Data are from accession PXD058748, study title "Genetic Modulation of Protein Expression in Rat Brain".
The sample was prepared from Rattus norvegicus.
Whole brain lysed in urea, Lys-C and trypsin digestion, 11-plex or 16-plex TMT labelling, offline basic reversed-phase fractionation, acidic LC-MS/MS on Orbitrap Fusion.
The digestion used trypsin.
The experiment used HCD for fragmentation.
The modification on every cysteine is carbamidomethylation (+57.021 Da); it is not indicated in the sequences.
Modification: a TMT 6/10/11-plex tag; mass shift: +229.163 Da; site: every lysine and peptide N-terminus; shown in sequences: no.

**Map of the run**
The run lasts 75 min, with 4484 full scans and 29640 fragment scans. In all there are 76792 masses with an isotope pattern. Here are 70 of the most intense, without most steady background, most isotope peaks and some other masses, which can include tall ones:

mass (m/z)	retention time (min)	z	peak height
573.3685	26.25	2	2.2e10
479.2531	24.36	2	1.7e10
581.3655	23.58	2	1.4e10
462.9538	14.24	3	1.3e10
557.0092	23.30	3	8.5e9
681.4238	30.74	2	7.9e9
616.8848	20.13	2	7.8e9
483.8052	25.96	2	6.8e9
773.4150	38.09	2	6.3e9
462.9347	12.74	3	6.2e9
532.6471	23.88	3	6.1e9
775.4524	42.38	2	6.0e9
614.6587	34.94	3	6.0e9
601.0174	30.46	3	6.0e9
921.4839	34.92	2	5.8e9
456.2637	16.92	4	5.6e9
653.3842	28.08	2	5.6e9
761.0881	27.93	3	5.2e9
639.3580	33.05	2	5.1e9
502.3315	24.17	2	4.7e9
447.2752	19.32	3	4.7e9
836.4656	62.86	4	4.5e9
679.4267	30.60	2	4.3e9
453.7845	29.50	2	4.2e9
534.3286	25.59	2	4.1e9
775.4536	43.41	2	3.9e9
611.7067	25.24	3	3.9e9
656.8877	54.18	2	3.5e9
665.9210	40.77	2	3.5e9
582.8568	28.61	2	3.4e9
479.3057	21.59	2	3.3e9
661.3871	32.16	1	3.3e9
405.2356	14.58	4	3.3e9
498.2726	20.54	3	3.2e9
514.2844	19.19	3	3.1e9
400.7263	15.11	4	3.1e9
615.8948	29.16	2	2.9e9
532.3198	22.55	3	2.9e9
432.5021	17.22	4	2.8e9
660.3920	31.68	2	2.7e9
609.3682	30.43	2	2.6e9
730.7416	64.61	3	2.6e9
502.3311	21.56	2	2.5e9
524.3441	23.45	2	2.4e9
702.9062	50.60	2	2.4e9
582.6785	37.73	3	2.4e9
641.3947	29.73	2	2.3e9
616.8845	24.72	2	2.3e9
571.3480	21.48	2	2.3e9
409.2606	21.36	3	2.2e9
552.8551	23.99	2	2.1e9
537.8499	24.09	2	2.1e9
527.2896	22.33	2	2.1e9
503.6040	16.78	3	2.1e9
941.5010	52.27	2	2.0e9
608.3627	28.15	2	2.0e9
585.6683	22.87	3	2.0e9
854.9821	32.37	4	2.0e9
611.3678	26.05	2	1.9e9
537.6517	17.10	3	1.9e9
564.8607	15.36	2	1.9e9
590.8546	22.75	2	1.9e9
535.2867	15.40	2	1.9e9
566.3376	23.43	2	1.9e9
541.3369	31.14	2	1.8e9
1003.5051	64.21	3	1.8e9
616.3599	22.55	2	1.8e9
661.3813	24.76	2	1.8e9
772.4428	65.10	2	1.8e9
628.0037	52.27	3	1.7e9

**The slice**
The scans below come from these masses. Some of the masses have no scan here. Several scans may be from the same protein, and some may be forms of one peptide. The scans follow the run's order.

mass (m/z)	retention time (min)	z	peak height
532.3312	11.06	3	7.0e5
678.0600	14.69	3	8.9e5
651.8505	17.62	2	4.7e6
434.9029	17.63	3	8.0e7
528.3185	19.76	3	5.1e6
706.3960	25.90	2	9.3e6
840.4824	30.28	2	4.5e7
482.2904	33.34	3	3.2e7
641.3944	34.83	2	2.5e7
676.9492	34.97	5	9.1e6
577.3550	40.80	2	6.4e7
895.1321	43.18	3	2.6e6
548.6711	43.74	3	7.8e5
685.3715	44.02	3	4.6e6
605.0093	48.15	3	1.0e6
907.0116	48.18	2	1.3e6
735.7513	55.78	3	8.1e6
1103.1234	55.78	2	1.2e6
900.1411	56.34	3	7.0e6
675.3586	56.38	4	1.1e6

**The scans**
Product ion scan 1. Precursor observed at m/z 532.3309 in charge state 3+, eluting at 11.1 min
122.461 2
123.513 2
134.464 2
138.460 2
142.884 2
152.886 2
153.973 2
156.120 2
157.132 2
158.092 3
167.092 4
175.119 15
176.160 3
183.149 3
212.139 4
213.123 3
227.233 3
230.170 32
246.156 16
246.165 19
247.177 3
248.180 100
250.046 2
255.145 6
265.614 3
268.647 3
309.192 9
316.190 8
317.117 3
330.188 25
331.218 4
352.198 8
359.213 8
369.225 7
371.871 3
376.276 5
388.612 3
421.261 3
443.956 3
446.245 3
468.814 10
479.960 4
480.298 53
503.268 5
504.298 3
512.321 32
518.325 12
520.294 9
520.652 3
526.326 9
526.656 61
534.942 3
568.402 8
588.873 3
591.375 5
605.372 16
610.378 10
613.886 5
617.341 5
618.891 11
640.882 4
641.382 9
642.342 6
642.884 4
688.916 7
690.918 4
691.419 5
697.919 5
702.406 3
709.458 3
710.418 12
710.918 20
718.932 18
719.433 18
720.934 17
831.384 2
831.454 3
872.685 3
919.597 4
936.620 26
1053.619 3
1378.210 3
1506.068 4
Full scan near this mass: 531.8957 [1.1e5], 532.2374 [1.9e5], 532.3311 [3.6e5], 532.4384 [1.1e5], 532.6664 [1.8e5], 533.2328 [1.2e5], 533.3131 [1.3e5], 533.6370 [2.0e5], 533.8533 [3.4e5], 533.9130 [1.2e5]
Match: ESGRPIKPPR (secure)
Protein: Bromodomain-containing protein 2 (Brd2, Q6MGA9)
Assigned peaks:
* 158.09 = y1-NH3+
* 175.12 = y1+
* 230.17 = whole tag
* 255.15 = y2-NH3+
* 330.19 = b4++
* 331.22 = a1+
* 352.20 = y3-NH3+
* 359.21 = b1+
* 369.23 = y3+
* 446.25 = b2+
* 468.81 = y6++
* 503.27 = b3+
* 526.33 = precursor-H2O+++
* 526.66 = precursor-NH3+++
* 568.40 = int PIK
* 605.37 = b7-NH3++
* 610.38 = y9-NH3++
* 613.89 = b7++
* 618.89 = y9++
* 642.34 = b4-NH3+
* 709.46 = y4-NH3+
* 919.60 = y6-NH3+
* 936.62 = y6+

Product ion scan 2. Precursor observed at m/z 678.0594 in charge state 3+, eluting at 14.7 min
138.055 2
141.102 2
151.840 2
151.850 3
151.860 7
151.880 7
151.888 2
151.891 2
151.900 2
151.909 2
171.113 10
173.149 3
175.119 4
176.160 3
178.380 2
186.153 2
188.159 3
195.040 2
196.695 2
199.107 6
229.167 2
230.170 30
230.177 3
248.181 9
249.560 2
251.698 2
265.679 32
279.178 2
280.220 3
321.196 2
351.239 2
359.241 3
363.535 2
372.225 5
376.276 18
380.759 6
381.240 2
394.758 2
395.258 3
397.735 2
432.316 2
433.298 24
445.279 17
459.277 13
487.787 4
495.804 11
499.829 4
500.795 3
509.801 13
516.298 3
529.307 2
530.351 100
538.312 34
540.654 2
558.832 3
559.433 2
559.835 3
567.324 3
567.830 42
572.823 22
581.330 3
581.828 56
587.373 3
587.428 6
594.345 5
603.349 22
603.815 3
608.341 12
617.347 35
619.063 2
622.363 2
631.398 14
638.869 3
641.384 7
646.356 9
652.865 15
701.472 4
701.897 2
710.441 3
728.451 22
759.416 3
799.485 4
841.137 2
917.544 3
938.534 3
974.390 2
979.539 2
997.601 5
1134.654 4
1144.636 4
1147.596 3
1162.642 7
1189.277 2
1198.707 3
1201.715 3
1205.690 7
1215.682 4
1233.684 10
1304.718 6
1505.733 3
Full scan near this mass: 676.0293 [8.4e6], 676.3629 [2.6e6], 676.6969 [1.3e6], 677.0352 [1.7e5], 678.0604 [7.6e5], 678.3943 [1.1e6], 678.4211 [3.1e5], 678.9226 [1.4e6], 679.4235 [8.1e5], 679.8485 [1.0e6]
Match: KNSETGSAAPTPGK (secure)
Protein: Src homology 2 domain containing E (She, A0A8I5Y6C5)
Assigned peaks:
* 171.11 = int PT-CO
* 199.11 = int PT
* 230.17 = whole tag
* 265.68 = y3++
* 351.24 = b2++
* 376.28 = y1+
* 394.76 = b3++
* 433.30 = y2+
* 459.28 = b4++
* 500.80 = b5-H2O++
* 509.80 = b5++
* 529.31 = b6-H2O++
* 530.35 = y3+
* 538.31 = b6++
* 559.43 = a1+
* 572.82 = b7-H2O++
* 581.83 = b7++
* 587.43 = b1+
* 608.34 = b8-H2O++
* 617.35 = b8++
* 631.40 = y4+
* 652.87 = b9++
* 701.47 = b2+
* 710.44 = y5-H2O+
* 728.45 = y5+
* 799.49 = y6+
* 917.54 = b4+
* 1134.65 = a7+
* 1144.64 = b7-H2O+
* 1162.64 = b7+
* 1205.69 = a8+
* 1215.68 = b8-H2O+
* 1233.68 = b8+
* 1304.72 = b9+

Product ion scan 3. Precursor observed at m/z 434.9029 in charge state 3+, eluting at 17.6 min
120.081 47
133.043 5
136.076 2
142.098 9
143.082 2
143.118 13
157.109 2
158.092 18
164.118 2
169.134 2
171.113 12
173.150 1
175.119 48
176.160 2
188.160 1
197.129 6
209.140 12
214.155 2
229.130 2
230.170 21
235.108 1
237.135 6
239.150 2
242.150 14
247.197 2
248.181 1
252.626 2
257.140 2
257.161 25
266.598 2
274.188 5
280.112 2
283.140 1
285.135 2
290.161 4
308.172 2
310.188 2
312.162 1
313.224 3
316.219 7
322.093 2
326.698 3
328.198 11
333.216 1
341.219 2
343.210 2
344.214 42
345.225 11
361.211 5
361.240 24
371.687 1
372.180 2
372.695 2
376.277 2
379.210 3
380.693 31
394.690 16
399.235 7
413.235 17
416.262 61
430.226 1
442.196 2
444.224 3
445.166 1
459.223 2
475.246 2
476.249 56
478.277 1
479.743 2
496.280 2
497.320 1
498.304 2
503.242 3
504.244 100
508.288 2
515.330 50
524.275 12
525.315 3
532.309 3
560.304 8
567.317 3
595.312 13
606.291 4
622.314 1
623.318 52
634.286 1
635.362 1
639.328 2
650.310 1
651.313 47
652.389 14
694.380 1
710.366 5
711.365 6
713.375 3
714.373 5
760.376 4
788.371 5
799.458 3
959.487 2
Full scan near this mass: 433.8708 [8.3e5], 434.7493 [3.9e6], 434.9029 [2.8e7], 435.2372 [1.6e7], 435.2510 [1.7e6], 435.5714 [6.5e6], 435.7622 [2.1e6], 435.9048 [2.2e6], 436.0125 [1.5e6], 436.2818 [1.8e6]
Match: NCFHVAAVR (secure)
Protein: N-terminal EF-hand calcium-binding protein 2 (Necab2, F1LQY6)
Assigned peaks:
* 120.08 = Imm-F
* 133.04 = Imm-C(cam)
* 143.08 = int AA
* 143.12 = int VA-CO
* 157.11 = y1-H2O+
* 158.09 = y1-NH3+
* 171.11 = int VA
* 175.12 = y1+
* 209.14 = int HV-CO
* 230.17 = whole tag
* 237.14 = int HV
* 242.15 = int VAA
* 257.14 = int FH-CO
* 257.16 = y2-NH3+
* 274.19 = y2+
* 285.14 = int FH
* 308.17 = int HVA
* 316.22 = a1+
* 326.70 = y6++
* 328.20 = y3-NH3+
* 341.22 = int VAAV
* 344.21 = b1+
* 345.23 = y3+
* 379.21 = int HVAA
* 394.69 = b4++
* 399.24 = y4-NH3+
* 416.26 = y4+
* 444.22 = b5++
* 445.17 = int CFH
* 476.25 = a2+
* 479.74 = b6++
* 498.30 = y5-NH3+
* 504.24 = b2+
* 515.33 = y5+
* 623.32 = a3+
* 634.29 = b3-NH3+
* 635.36 = y6-NH3+
* 651.31 = b3+
* 652.39 = y6+
* 760.38 = a4+
* 788.37 = b4+
* 799.46 = y7+
* 959.49 = y8+

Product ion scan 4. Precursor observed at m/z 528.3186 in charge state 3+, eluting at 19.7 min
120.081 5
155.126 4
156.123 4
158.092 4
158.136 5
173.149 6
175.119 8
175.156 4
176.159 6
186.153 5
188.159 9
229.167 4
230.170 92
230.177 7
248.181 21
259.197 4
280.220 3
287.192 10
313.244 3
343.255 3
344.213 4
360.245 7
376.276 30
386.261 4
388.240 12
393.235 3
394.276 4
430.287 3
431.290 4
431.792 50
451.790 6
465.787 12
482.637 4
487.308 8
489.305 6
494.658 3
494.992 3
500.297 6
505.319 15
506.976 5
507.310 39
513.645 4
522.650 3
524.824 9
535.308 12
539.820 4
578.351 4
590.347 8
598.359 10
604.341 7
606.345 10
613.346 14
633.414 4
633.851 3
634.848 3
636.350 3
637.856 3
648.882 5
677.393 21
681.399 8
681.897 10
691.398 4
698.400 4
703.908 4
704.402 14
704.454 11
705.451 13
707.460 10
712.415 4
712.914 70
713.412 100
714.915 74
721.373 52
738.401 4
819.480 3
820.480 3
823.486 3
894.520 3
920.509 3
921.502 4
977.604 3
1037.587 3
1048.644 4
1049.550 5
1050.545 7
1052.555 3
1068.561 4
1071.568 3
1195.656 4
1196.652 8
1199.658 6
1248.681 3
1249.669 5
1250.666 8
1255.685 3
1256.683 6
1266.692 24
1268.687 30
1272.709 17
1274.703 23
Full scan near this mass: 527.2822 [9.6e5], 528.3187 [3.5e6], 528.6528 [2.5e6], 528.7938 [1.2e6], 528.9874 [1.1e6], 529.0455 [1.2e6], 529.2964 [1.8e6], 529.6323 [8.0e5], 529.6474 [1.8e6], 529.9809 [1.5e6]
Match: GTFADKEK (secure)
Protein: Small nuclear ribonucleoprotein polypeptide B2 (Snrpb2, A0ABK0KZ46)
Assigned peaks:
* 120.08 = Imm-F
* 230.17 = whole tag
* 259.20 = a1+
* 287.19 = b1+
* 360.25 = a2+
* 376.28 = y1+
* 388.24 = b2+
* 431.79 = y3++
* 487.31 = y2-H2O+
* 489.31 = y4++
* 505.32 = y2+
* 507.31 = a3+
* 524.82 = y5++
* 535.31 = b3+
* 539.82 = b6++
* 578.35 = a4+
* 598.36 = y6++
* 604.34 = b7++
* 606.35 = b4+
* 648.88 = y7++
* 691.40 = int FADK
* 721.37 = b5+
* 977.60 = y4+
* 1048.64 = y5+

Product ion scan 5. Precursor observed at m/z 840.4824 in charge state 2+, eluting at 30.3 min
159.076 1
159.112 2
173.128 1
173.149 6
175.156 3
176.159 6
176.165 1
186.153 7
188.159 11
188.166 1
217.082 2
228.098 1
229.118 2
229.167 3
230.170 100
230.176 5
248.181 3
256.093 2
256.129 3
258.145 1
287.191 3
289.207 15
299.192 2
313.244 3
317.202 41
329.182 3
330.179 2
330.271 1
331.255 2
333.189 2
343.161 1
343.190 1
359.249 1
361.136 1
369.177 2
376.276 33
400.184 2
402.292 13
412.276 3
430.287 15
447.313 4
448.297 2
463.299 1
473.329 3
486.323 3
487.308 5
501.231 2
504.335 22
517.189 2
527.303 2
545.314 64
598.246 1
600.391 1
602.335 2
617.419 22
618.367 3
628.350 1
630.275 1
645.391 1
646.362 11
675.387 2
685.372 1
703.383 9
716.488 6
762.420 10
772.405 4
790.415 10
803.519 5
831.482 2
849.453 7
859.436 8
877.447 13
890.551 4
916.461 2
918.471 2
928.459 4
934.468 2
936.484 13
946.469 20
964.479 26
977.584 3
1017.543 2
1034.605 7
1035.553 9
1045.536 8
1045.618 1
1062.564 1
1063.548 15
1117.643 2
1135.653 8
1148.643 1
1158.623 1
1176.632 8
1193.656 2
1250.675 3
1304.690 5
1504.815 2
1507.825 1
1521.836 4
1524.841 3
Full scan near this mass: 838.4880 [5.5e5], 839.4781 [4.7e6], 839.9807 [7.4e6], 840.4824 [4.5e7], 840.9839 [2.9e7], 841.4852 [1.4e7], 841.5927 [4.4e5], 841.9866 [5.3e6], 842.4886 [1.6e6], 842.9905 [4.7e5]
Match: SLDTGSSSVLQK (secure)
Protein: Swi5-dependent recombination DNA repair protein 1 homolog (Sfr1, Q6TXG9)
Assigned peaks:
* 159.08 = int TG
* 217.08 = int DT
* 229.12 = int LD
* 230.17 = whole tag
* 289.21 = a1+
* 317.20 = b1+
* 359.25 = y1-NH3+
* 361.14 = int DTGS
* 376.28 = y1+
* 402.29 = a2+
* 412.28 = b2-H2O+
* 430.29 = b2+
* 486.32 = y2-H2O+
* 487.31 = y2-NH3+
* 504.34 = y2+
* 527.30 = b3-H2O+
* 545.31 = b3+
* 600.39 = y3-NH3+
* 617.42 = y3+
* 618.37 = a4+
* 628.35 = b4-H2O+
* 646.36 = b4+
* 675.39 = a5+
* 685.37 = b5-H2O+
* 703.38 = b5+
* 716.49 = y4+
* 762.42 = a6+
* 772.41 = b6-H2O+
* 790.42 = b6+
* 803.52 = y5+
* 831.48 = precursor-H2O++
* 849.45 = a7+
* 859.44 = b7-H2O+
* 877.45 = b7+
* 890.55 = y6+
* 936.48 = a8+
* 946.47 = b8-H2O+
* 964.48 = b8+
* 977.58 = y7+
* 1034.61 = y8+
* 1035.55 = a9+
* 1045.54 = b9-H2O+
* 1063.55 = b9+
* 1117.64 = y9-H2O+
* 1135.65 = y9+
* 1148.64 = a10+
* 1158.62 = b10-H2O+
* 1176.63 = b10+
* 1250.68 = y10+
* 1304.69 = b11+

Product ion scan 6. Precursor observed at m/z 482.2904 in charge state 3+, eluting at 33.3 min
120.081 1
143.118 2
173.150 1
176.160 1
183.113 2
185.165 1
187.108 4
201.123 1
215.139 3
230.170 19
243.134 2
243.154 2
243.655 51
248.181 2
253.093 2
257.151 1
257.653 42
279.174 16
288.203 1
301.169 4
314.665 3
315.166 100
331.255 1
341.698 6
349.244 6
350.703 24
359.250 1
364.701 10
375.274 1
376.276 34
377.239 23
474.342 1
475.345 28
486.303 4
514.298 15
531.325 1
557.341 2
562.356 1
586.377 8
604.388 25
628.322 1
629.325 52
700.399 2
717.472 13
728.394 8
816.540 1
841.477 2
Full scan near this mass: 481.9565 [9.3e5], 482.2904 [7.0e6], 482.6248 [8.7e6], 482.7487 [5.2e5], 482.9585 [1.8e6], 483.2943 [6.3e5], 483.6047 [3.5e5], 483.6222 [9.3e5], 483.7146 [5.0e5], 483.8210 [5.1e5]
Match: FHDVLEVK (secure)
Protein: Inward rectifier potassium channel 16 (Kcnj16, P52191)
Assigned peaks:
* 120.08 = Imm-F
* 215.14 = int LE-CO
* 230.17 = whole tag
* 243.13 = int LE
* 253.09 = int HD
* 257.65 = b2++
* 315.17 = b3++
* 349.24 = a1+
* 359.25 = y1-NH3+
* 364.70 = b4++
* 376.28 = y1+
* 377.24 = b1+
* 475.35 = y2+
* 486.30 = a2+
* 514.30 = b2+
* 586.38 = y3-H2O+
* 604.39 = y3+
* 629.33 = b3+
* 700.40 = a4+
* 717.47 = y4+
* 728.39 = b4+
* 816.54 = y5+
* 841.48 = b5+

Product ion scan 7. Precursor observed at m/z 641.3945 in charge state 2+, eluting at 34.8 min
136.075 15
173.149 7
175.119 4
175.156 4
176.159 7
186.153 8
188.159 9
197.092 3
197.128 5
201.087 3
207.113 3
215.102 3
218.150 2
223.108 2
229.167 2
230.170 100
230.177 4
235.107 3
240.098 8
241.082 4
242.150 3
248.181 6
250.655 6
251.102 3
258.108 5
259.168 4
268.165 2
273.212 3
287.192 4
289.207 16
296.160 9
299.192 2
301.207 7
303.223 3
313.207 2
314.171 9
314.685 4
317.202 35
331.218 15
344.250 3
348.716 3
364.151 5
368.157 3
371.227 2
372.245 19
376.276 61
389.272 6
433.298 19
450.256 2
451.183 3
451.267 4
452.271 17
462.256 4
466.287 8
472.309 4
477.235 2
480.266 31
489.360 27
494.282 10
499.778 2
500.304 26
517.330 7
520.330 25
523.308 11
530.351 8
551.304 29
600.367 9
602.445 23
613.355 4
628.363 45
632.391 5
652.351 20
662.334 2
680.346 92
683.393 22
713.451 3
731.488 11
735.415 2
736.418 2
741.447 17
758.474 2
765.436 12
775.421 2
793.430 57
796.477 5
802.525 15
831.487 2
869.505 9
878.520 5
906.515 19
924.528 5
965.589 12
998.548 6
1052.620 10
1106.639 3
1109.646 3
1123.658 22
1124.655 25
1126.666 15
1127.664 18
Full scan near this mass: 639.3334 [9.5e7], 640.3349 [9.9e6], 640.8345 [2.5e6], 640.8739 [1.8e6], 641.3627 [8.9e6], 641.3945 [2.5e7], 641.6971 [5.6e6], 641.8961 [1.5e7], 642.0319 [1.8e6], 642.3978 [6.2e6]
Match: SYAELIK (secure)
Protein: Ubiquitin carboxyl-terminal hydrolase 15 (Usp15, Q9R085)
Assigned peaks:
* 136.08 = Imm-Y
* 201.09 = int AE
* 207.11 = int YA-CO
* 230.17 = whole tag
* 235.11 = int YA
* 289.21 = a1+
* 296.16 = int AEL-H2O
* 314.17 = int AEL
* 317.20 = b1+
* 364.15 = int YAE
* 376.28 = y1+
* 452.27 = a2+
* 462.26 = b2-H2O+
* 477.24 = int YAEL
* 480.27 = b2+
* 489.36 = y2+
* 523.31 = a3+
* 551.30 = b3+
* 602.45 = y3+
* 632.39 = precursor-H2O++
* 652.35 = a4+
* 662.33 = b4-H2O+
* 680.35 = b4+
* 731.49 = y4+
* 765.44 = a5+
* 775.42 = b5-H2O+
* 793.43 = b5+
* 802.53 = y5+
* 878.52 = a6+
* 906.52 = b6+
* 965.59 = y6+

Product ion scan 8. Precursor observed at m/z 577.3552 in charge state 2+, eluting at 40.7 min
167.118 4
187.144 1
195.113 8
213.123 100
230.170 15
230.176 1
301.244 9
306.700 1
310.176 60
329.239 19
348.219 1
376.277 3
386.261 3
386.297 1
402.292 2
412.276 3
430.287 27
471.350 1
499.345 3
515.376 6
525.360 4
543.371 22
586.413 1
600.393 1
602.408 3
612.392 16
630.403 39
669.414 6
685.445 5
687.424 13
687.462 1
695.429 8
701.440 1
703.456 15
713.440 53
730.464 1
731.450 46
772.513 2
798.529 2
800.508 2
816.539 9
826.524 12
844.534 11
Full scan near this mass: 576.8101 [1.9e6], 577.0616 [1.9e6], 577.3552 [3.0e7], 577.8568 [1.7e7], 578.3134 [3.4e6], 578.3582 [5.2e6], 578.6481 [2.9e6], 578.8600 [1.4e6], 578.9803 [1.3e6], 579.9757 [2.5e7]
Match: VTISTLPPP (secure)
Protein: Proteasome subunit beta type-6 (Psmb6, P28073)
Assigned peaks:
* 195.11 = y2-H2O+
* 213.12 = y2+
* 230.17 = whole tag
* 301.24 = a1+
* 310.18 = y3+
* 329.24 = b1+
* 402.29 = a2+
* 412.28 = b2-H2O+
* 430.29 = b2+
* 515.38 = a3+
* 525.36 = b3-H2O+
* 543.37 = b3+
* 602.41 = a4+
* 612.39 = b4-H2O+
* 630.40 = b4+
* 703.46 = a5+
* 713.44 = b5-H2O+
* 731.45 = b5+
* 816.54 = a6+
* 826.52 = b6-H2O+
* 844.53 = b6+

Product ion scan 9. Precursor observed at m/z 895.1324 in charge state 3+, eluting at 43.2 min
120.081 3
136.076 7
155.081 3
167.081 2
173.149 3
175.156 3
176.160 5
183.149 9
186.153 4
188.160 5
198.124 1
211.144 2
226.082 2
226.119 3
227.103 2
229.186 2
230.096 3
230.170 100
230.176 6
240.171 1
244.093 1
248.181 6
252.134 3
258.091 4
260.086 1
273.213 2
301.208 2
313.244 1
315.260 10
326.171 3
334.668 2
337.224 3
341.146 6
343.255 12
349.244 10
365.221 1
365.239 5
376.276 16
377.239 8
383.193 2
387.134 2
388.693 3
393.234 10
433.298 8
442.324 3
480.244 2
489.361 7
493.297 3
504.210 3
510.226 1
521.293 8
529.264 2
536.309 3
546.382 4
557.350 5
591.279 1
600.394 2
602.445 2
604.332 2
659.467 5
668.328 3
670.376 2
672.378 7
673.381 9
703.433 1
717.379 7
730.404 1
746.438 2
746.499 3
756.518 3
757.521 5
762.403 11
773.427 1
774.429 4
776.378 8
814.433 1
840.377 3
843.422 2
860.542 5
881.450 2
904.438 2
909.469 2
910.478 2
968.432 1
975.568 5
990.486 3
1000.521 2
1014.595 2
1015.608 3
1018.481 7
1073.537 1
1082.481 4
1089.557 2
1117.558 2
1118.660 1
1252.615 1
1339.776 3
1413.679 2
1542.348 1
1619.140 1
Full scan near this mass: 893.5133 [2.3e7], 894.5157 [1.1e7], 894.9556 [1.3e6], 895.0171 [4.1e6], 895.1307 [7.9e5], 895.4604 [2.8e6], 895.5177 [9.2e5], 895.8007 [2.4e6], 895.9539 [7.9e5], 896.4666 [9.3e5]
Match: YQM[+15.9949]GDQNVYPGPIDNSGLLK (secure)
Protein: Ubiquitin carboxyl-terminal hydrolase 15 (Usp15, Q9R085)
Assigned peaks:
* 136.08 = Imm-Y
* 230.17 = whole tag
* 365.24 = a1+
* 376.28 = y1+
* 393.23 = b1+
* 489.36 = y2+
* 493.30 = a2+
* 521.29 = b2+
* 602.45 = y3+
* 604.33 = b3-CH4SO+
* 659.47 = y4+
* 668.33 = b3+
* 746.50 = y5+
* 776.38 = b5-CH4SO+
* 840.38 = b5+
* 860.54 = y6+
* 904.44 = b6-CH4SO+
* 968.43 = b6+
* 975.57 = y7+
* 1018.48 = b7-CH4SO+
* 1073.54 = y18-NH3++
* 1082.48 = b7+
* 1339.78 = y11+

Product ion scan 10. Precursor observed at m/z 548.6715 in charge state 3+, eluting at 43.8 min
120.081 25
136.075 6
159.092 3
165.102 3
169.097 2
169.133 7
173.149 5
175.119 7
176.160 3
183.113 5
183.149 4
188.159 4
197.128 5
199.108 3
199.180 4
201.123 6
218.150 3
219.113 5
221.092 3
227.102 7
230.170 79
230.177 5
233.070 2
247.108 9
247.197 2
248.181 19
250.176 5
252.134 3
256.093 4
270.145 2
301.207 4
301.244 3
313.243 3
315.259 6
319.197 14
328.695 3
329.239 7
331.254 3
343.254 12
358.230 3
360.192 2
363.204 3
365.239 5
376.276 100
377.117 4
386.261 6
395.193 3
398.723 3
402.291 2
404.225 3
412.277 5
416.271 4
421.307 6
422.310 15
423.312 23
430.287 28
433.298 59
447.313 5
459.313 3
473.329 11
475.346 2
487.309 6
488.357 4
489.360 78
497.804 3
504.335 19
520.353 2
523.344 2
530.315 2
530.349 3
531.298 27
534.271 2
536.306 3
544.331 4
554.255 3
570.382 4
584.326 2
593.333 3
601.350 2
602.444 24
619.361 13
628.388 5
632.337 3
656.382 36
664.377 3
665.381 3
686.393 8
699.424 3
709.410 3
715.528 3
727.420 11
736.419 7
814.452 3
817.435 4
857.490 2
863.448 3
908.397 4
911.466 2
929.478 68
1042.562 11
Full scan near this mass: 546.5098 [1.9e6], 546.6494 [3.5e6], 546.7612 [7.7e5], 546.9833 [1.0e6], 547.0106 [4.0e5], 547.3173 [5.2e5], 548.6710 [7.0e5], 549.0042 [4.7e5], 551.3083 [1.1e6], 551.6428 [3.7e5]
Match: LSPEASDLIIK (secure)
Protein: non-specific serine/threonine protein kinase (Lats1, F1M2K4)
Assigned peaks:
* 230.17 = whole tag
* 315.26 = a1+
* 343.25 = b1+
* 376.28 = y1+
* 402.29 = a2+
* 412.28 = b2-H2O+
* 430.29 = b2+
* 489.36 = y2+
* 602.44 = y3+
* 628.39 = a4+
* 656.38 = b4+
* 699.42 = a5+
* 709.41 = b5-H2O+
* 715.53 = y4+
* 727.42 = b5+
* 814.45 = b6+
* 911.47 = b7-H2O+
* 929.48 = b7+
* 1042.56 = b8+

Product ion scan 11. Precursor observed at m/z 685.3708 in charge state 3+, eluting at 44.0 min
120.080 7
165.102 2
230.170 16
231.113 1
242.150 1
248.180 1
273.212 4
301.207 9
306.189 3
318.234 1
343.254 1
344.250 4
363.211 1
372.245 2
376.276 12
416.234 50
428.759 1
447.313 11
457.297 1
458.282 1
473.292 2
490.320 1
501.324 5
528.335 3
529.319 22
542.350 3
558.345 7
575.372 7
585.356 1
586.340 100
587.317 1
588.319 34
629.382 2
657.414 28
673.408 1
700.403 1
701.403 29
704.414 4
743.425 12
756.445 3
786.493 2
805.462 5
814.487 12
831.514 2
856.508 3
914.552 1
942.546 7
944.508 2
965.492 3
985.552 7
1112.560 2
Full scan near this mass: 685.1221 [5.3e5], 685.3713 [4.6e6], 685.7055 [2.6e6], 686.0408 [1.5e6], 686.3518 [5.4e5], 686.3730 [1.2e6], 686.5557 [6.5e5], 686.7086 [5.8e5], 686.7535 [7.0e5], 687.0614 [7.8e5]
Match: AATDLLQFCTEQAK (secure)
Protein: Guanine nucleotide-binding protein subunit gamma (Gng14, D3ZVY9)
Assigned peaks:
* 120.08 = Imm-F
* 230.17 = whole tag
* 273.21 = a1+
* 301.21 = b1+
* 344.25 = a2+
* 372.25 = b2+
* 376.28 = y1+
* 447.31 = y2+
* 473.29 = b3+
* 558.35 = y3-NH3+
* 575.37 = y3+
* 588.32 = b4+
* 673.41 = a5+
* 701.40 = b5+
* 704.41 = y4+
* 786.49 = a6+
* 805.46 = y5+
* 814.49 = b6+
* 914.55 = a7+
* 942.55 = b7+
* 965.49 = y6+
* 1112.56 = y7+

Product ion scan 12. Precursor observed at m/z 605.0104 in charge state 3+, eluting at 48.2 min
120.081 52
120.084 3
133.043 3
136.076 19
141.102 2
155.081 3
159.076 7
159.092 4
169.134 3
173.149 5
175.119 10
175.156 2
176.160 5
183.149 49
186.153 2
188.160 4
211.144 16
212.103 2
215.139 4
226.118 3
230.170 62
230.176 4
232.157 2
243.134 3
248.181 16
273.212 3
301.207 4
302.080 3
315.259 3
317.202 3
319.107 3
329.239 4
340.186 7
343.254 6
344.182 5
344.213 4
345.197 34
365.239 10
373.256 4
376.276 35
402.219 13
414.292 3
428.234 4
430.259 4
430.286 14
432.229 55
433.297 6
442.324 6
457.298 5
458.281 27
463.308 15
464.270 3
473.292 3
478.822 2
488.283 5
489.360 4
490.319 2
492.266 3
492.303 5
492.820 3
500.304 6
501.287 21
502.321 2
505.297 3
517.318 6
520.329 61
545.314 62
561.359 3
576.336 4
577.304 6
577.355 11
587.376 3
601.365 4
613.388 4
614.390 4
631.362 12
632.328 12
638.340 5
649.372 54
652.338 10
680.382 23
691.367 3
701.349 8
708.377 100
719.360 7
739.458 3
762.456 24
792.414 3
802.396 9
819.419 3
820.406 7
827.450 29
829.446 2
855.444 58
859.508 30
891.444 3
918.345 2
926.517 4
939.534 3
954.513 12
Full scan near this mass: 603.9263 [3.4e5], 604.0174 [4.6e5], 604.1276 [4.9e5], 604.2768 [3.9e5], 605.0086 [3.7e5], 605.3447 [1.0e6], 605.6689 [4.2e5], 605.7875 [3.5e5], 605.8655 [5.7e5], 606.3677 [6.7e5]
Match: SDLYFVPLEGSK (secure)
Protein: Atrophin-1 (Atn1, P54258)
Assigned peaks:
* 120.08 = Imm-F
* 136.08 = Imm-Y
* 183.15 = int PL-CO
* 211.14 = int PL
* 215.14 = int LE-CO
* 230.17 = whole tag
* 232.16 = y2++
* 243.13 = int LE
* 317.20 = b1+
* 340.19 = int PLE
* 376.28 = y1+
* 430.26 = y6++
* 432.23 = b2+
* 463.31 = y2+
* 502.32 = y3-H2O+
* 517.32 = a3+
* 520.33 = y3+
* 545.31 = b3+
* 631.36 = y4-H2O+
* 649.37 = y4+
* 680.38 = a4+
* 708.38 = b4+
* 762.46 = y5+
* 827.45 = a5+
* 855.44 = b5+
* 859.51 = y6+
* 926.52 = a6+
* 954.51 = b6+

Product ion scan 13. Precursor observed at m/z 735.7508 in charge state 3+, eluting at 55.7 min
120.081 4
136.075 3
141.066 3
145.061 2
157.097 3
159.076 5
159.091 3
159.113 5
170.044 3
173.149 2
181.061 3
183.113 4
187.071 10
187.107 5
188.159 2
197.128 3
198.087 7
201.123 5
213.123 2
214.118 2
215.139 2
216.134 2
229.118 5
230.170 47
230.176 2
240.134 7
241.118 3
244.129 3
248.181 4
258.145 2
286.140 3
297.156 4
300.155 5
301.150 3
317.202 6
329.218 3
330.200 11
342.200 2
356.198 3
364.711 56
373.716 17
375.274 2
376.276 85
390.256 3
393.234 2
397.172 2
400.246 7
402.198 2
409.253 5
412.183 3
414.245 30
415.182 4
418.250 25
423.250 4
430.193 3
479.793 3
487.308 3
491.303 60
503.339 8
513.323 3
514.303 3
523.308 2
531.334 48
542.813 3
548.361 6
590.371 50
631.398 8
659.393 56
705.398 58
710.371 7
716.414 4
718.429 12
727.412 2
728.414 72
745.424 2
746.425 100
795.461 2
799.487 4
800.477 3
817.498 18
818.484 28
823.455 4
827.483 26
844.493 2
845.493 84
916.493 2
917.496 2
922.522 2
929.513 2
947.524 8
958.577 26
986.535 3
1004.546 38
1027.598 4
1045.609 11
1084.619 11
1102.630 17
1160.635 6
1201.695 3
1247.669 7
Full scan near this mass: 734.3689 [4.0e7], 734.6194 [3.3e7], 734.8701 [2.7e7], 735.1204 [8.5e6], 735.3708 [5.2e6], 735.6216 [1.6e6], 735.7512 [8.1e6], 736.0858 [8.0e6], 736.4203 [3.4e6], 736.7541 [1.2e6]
Match: STLQSVISGVGELDVDK (secure)
Protein: Centrosomal protein of 41 kDa (Cep41, Q4KM37)
Assigned peaks:
* 145.06 = int SG
* 157.10 = int GV
* 159.08 = int GE-CO
* 159.11 = int SV-CO
* 183.11 = int IS-H2O
* 187.07 = int GE
* 187.11 = int SV
* 197.13 = int TL-H2O
* 201.12 = int IS
* 214.12 = int GVG
* 215.14 = int TL
* 229.12 = int LD
* 230.17 = whole tag
* 240.13 = int ISG-H2O
* 244.13 = int SGV
* 258.15 = int ISG
* 286.14 = int VGE
* 300.16 = int GEL
* 301.15 = int SGVG
* 317.20 = b1+
* 376.28 = y1+
* 390.26 = a2+
* 415.18 = int GELD
* 418.25 = b2+
* 491.30 = y2+
* 503.34 = a3+
* 513.32 = b3-H2O+
* 531.33 = b3+
* 590.37 = y3+
* 631.40 = a4+
* 659.39 = b4+
* 705.40 = y4+
* 718.43 = a5+
* 728.41 = b5-H2O+
* 746.43 = b5+
* 800.48 = y5-H2O+
* 817.50 = a6+
* 818.48 = y5+
* 827.48 = b6-H2O+
* 845.49 = b6+
* 929.51 = y6-H2O+
* 947.52 = y6+
* 958.58 = b7+
* 986.54 = y7-H2O+
* 1004.55 = y7+
* 1027.60 = b8-H2O+
* 1045.61 = b8+
* 1084.62 = b9-H2O+
* 1102.63 = b9+
* 1160.64 = y9+
* 1201.70 = b10+
* 1247.67 = y10+

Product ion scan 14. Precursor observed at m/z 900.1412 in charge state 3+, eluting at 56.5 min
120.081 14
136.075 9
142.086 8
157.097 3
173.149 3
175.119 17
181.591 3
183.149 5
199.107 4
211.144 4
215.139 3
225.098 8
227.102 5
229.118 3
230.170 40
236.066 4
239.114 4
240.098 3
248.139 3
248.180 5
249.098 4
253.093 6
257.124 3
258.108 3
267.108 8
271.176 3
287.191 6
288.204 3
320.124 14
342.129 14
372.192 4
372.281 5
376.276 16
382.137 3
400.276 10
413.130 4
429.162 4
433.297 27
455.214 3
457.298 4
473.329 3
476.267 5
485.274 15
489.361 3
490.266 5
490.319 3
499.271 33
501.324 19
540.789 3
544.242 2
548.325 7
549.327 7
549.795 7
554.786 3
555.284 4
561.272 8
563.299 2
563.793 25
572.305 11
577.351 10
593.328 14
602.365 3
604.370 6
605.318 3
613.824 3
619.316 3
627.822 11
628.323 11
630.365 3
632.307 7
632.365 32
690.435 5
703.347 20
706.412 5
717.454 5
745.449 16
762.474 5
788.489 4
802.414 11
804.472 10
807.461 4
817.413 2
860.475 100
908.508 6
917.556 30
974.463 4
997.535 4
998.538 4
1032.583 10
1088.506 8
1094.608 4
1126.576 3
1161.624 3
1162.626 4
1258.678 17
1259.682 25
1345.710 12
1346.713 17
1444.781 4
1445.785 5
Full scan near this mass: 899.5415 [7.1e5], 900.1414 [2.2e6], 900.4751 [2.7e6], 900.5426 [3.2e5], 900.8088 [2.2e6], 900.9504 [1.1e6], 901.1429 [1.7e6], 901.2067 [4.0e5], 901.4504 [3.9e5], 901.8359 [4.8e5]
Match: GLTMLDHEQVSPEDLGAQFLIR (secure)
Protein: SUMO-activating enzyme subunit 1 (Sae1, Q6AXQ0)
Assigned peaks:
* 120.08 = Imm-F
* 175.12 = y1+
* 199.11 = int PE-CO
* 215.14 = int LT
* 225.10 = int DH-CO
* 227.10 = int PE
* 229.12 = int LD
* 230.17 = whole tag
* 239.11 = int HE-CO
* 240.10 = int EQ-H2O
* 249.10 = int HE-H2O
* 253.09 = int DH
* 257.12 = int GAQ
* 258.11 = int EQ
* 267.11 = int HE
* 271.18 = y2-NH3+
* 287.19 = b1+
* 288.20 = y2+
* 342.13 = int PED
* 372.28 = a2+
* 382.14 = int DHE
* 400.28 = b2+
* 429.16 = int SPED
* 455.21 = int PEDL
* 473.33 = a3+
* 490.27 = b7-H2O++
* 499.27 = b7++
* 501.32 = b3+
* 554.79 = b8-H2O++
* 563.79 = b8++
* 604.37 = a4+
* 627.82 = b9++
* 628.32 = b9++ isotope
* 632.37 = b4+
* 717.45 = a5+
* 745.45 = b5+
* 804.47 = y7+
* 860.48 = b6+
* 917.56 = y8+
* 997.54 = b7+
* 998.54 = b7+ isotope
* 1032.58 = y9+
* 1126.58 = b8+
* 1161.62 = y10+
* 1258.68 = y11+
* 1259.68 = y11+ isotope
* 1345.71 = y12+
* 1346.71 = y12+ isotope
* 1444.78 = y13+
* 1445.79 = y13+ isotope

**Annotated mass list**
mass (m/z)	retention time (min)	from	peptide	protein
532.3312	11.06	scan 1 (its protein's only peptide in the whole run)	ESGRPIKPPR	Brd2 (rests on one peptide)
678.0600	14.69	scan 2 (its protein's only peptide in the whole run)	KNSETGSAAPTPGK	She (rests on one peptide)
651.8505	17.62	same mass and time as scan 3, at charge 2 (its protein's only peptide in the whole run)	NCFHVAAVR	Necab2 (rests on one peptide)
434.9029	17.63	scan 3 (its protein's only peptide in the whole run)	NCFHVAAVR	Necab2 (rests on one peptide)
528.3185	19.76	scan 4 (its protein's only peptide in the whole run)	GTFADKEK	Snrpb2 (rests on one peptide)
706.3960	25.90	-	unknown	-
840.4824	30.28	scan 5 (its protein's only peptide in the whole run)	SLDTGSSSVLQK	Sfr1 (rests on one peptide)
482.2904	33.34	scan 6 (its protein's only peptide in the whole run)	FHDVLEVK	Kcnj16 (rests on one peptide)
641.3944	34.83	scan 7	SYAELIK	Usp15
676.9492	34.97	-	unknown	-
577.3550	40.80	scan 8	VTISTLPPP	Psmb6
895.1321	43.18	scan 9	YQM[+15.9949]GDQNVYPGPIDNSGLLK	Usp15
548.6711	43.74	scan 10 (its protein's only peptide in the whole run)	LSPEASDLIIK	Lats1 (rests on one peptide)
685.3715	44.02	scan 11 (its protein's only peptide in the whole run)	AATDLLQFCTEQAK	Gng14 (rests on one peptide)
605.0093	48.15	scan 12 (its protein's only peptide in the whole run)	SDLYFVPLEGSK	Atn1 (rests on one peptide)
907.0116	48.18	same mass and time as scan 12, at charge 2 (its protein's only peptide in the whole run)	SDLYFVPLEGSK	Atn1 (rests on one peptide)
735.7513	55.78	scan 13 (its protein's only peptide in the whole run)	STLQSVISGVGELDVDK	Cep41 (rests on one peptide)
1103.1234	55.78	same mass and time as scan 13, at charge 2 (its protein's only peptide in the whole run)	STLQSVISGVGELDVDK	Cep41 (rests on one peptide)
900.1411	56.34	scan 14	GLTMLDHEQVSPEDLGAQFLIR	Sae1
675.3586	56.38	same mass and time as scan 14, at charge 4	GLTMLDHEQVSPEDLGAQFLIR	Sae1

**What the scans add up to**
- Scans 7 and 9: 2 peptides of Ubiquitin carboxyl-terminal hydrolase 15 (Usp15, Q9R085). These scans cover residues 53-72 and 312-318 of its 952 residues.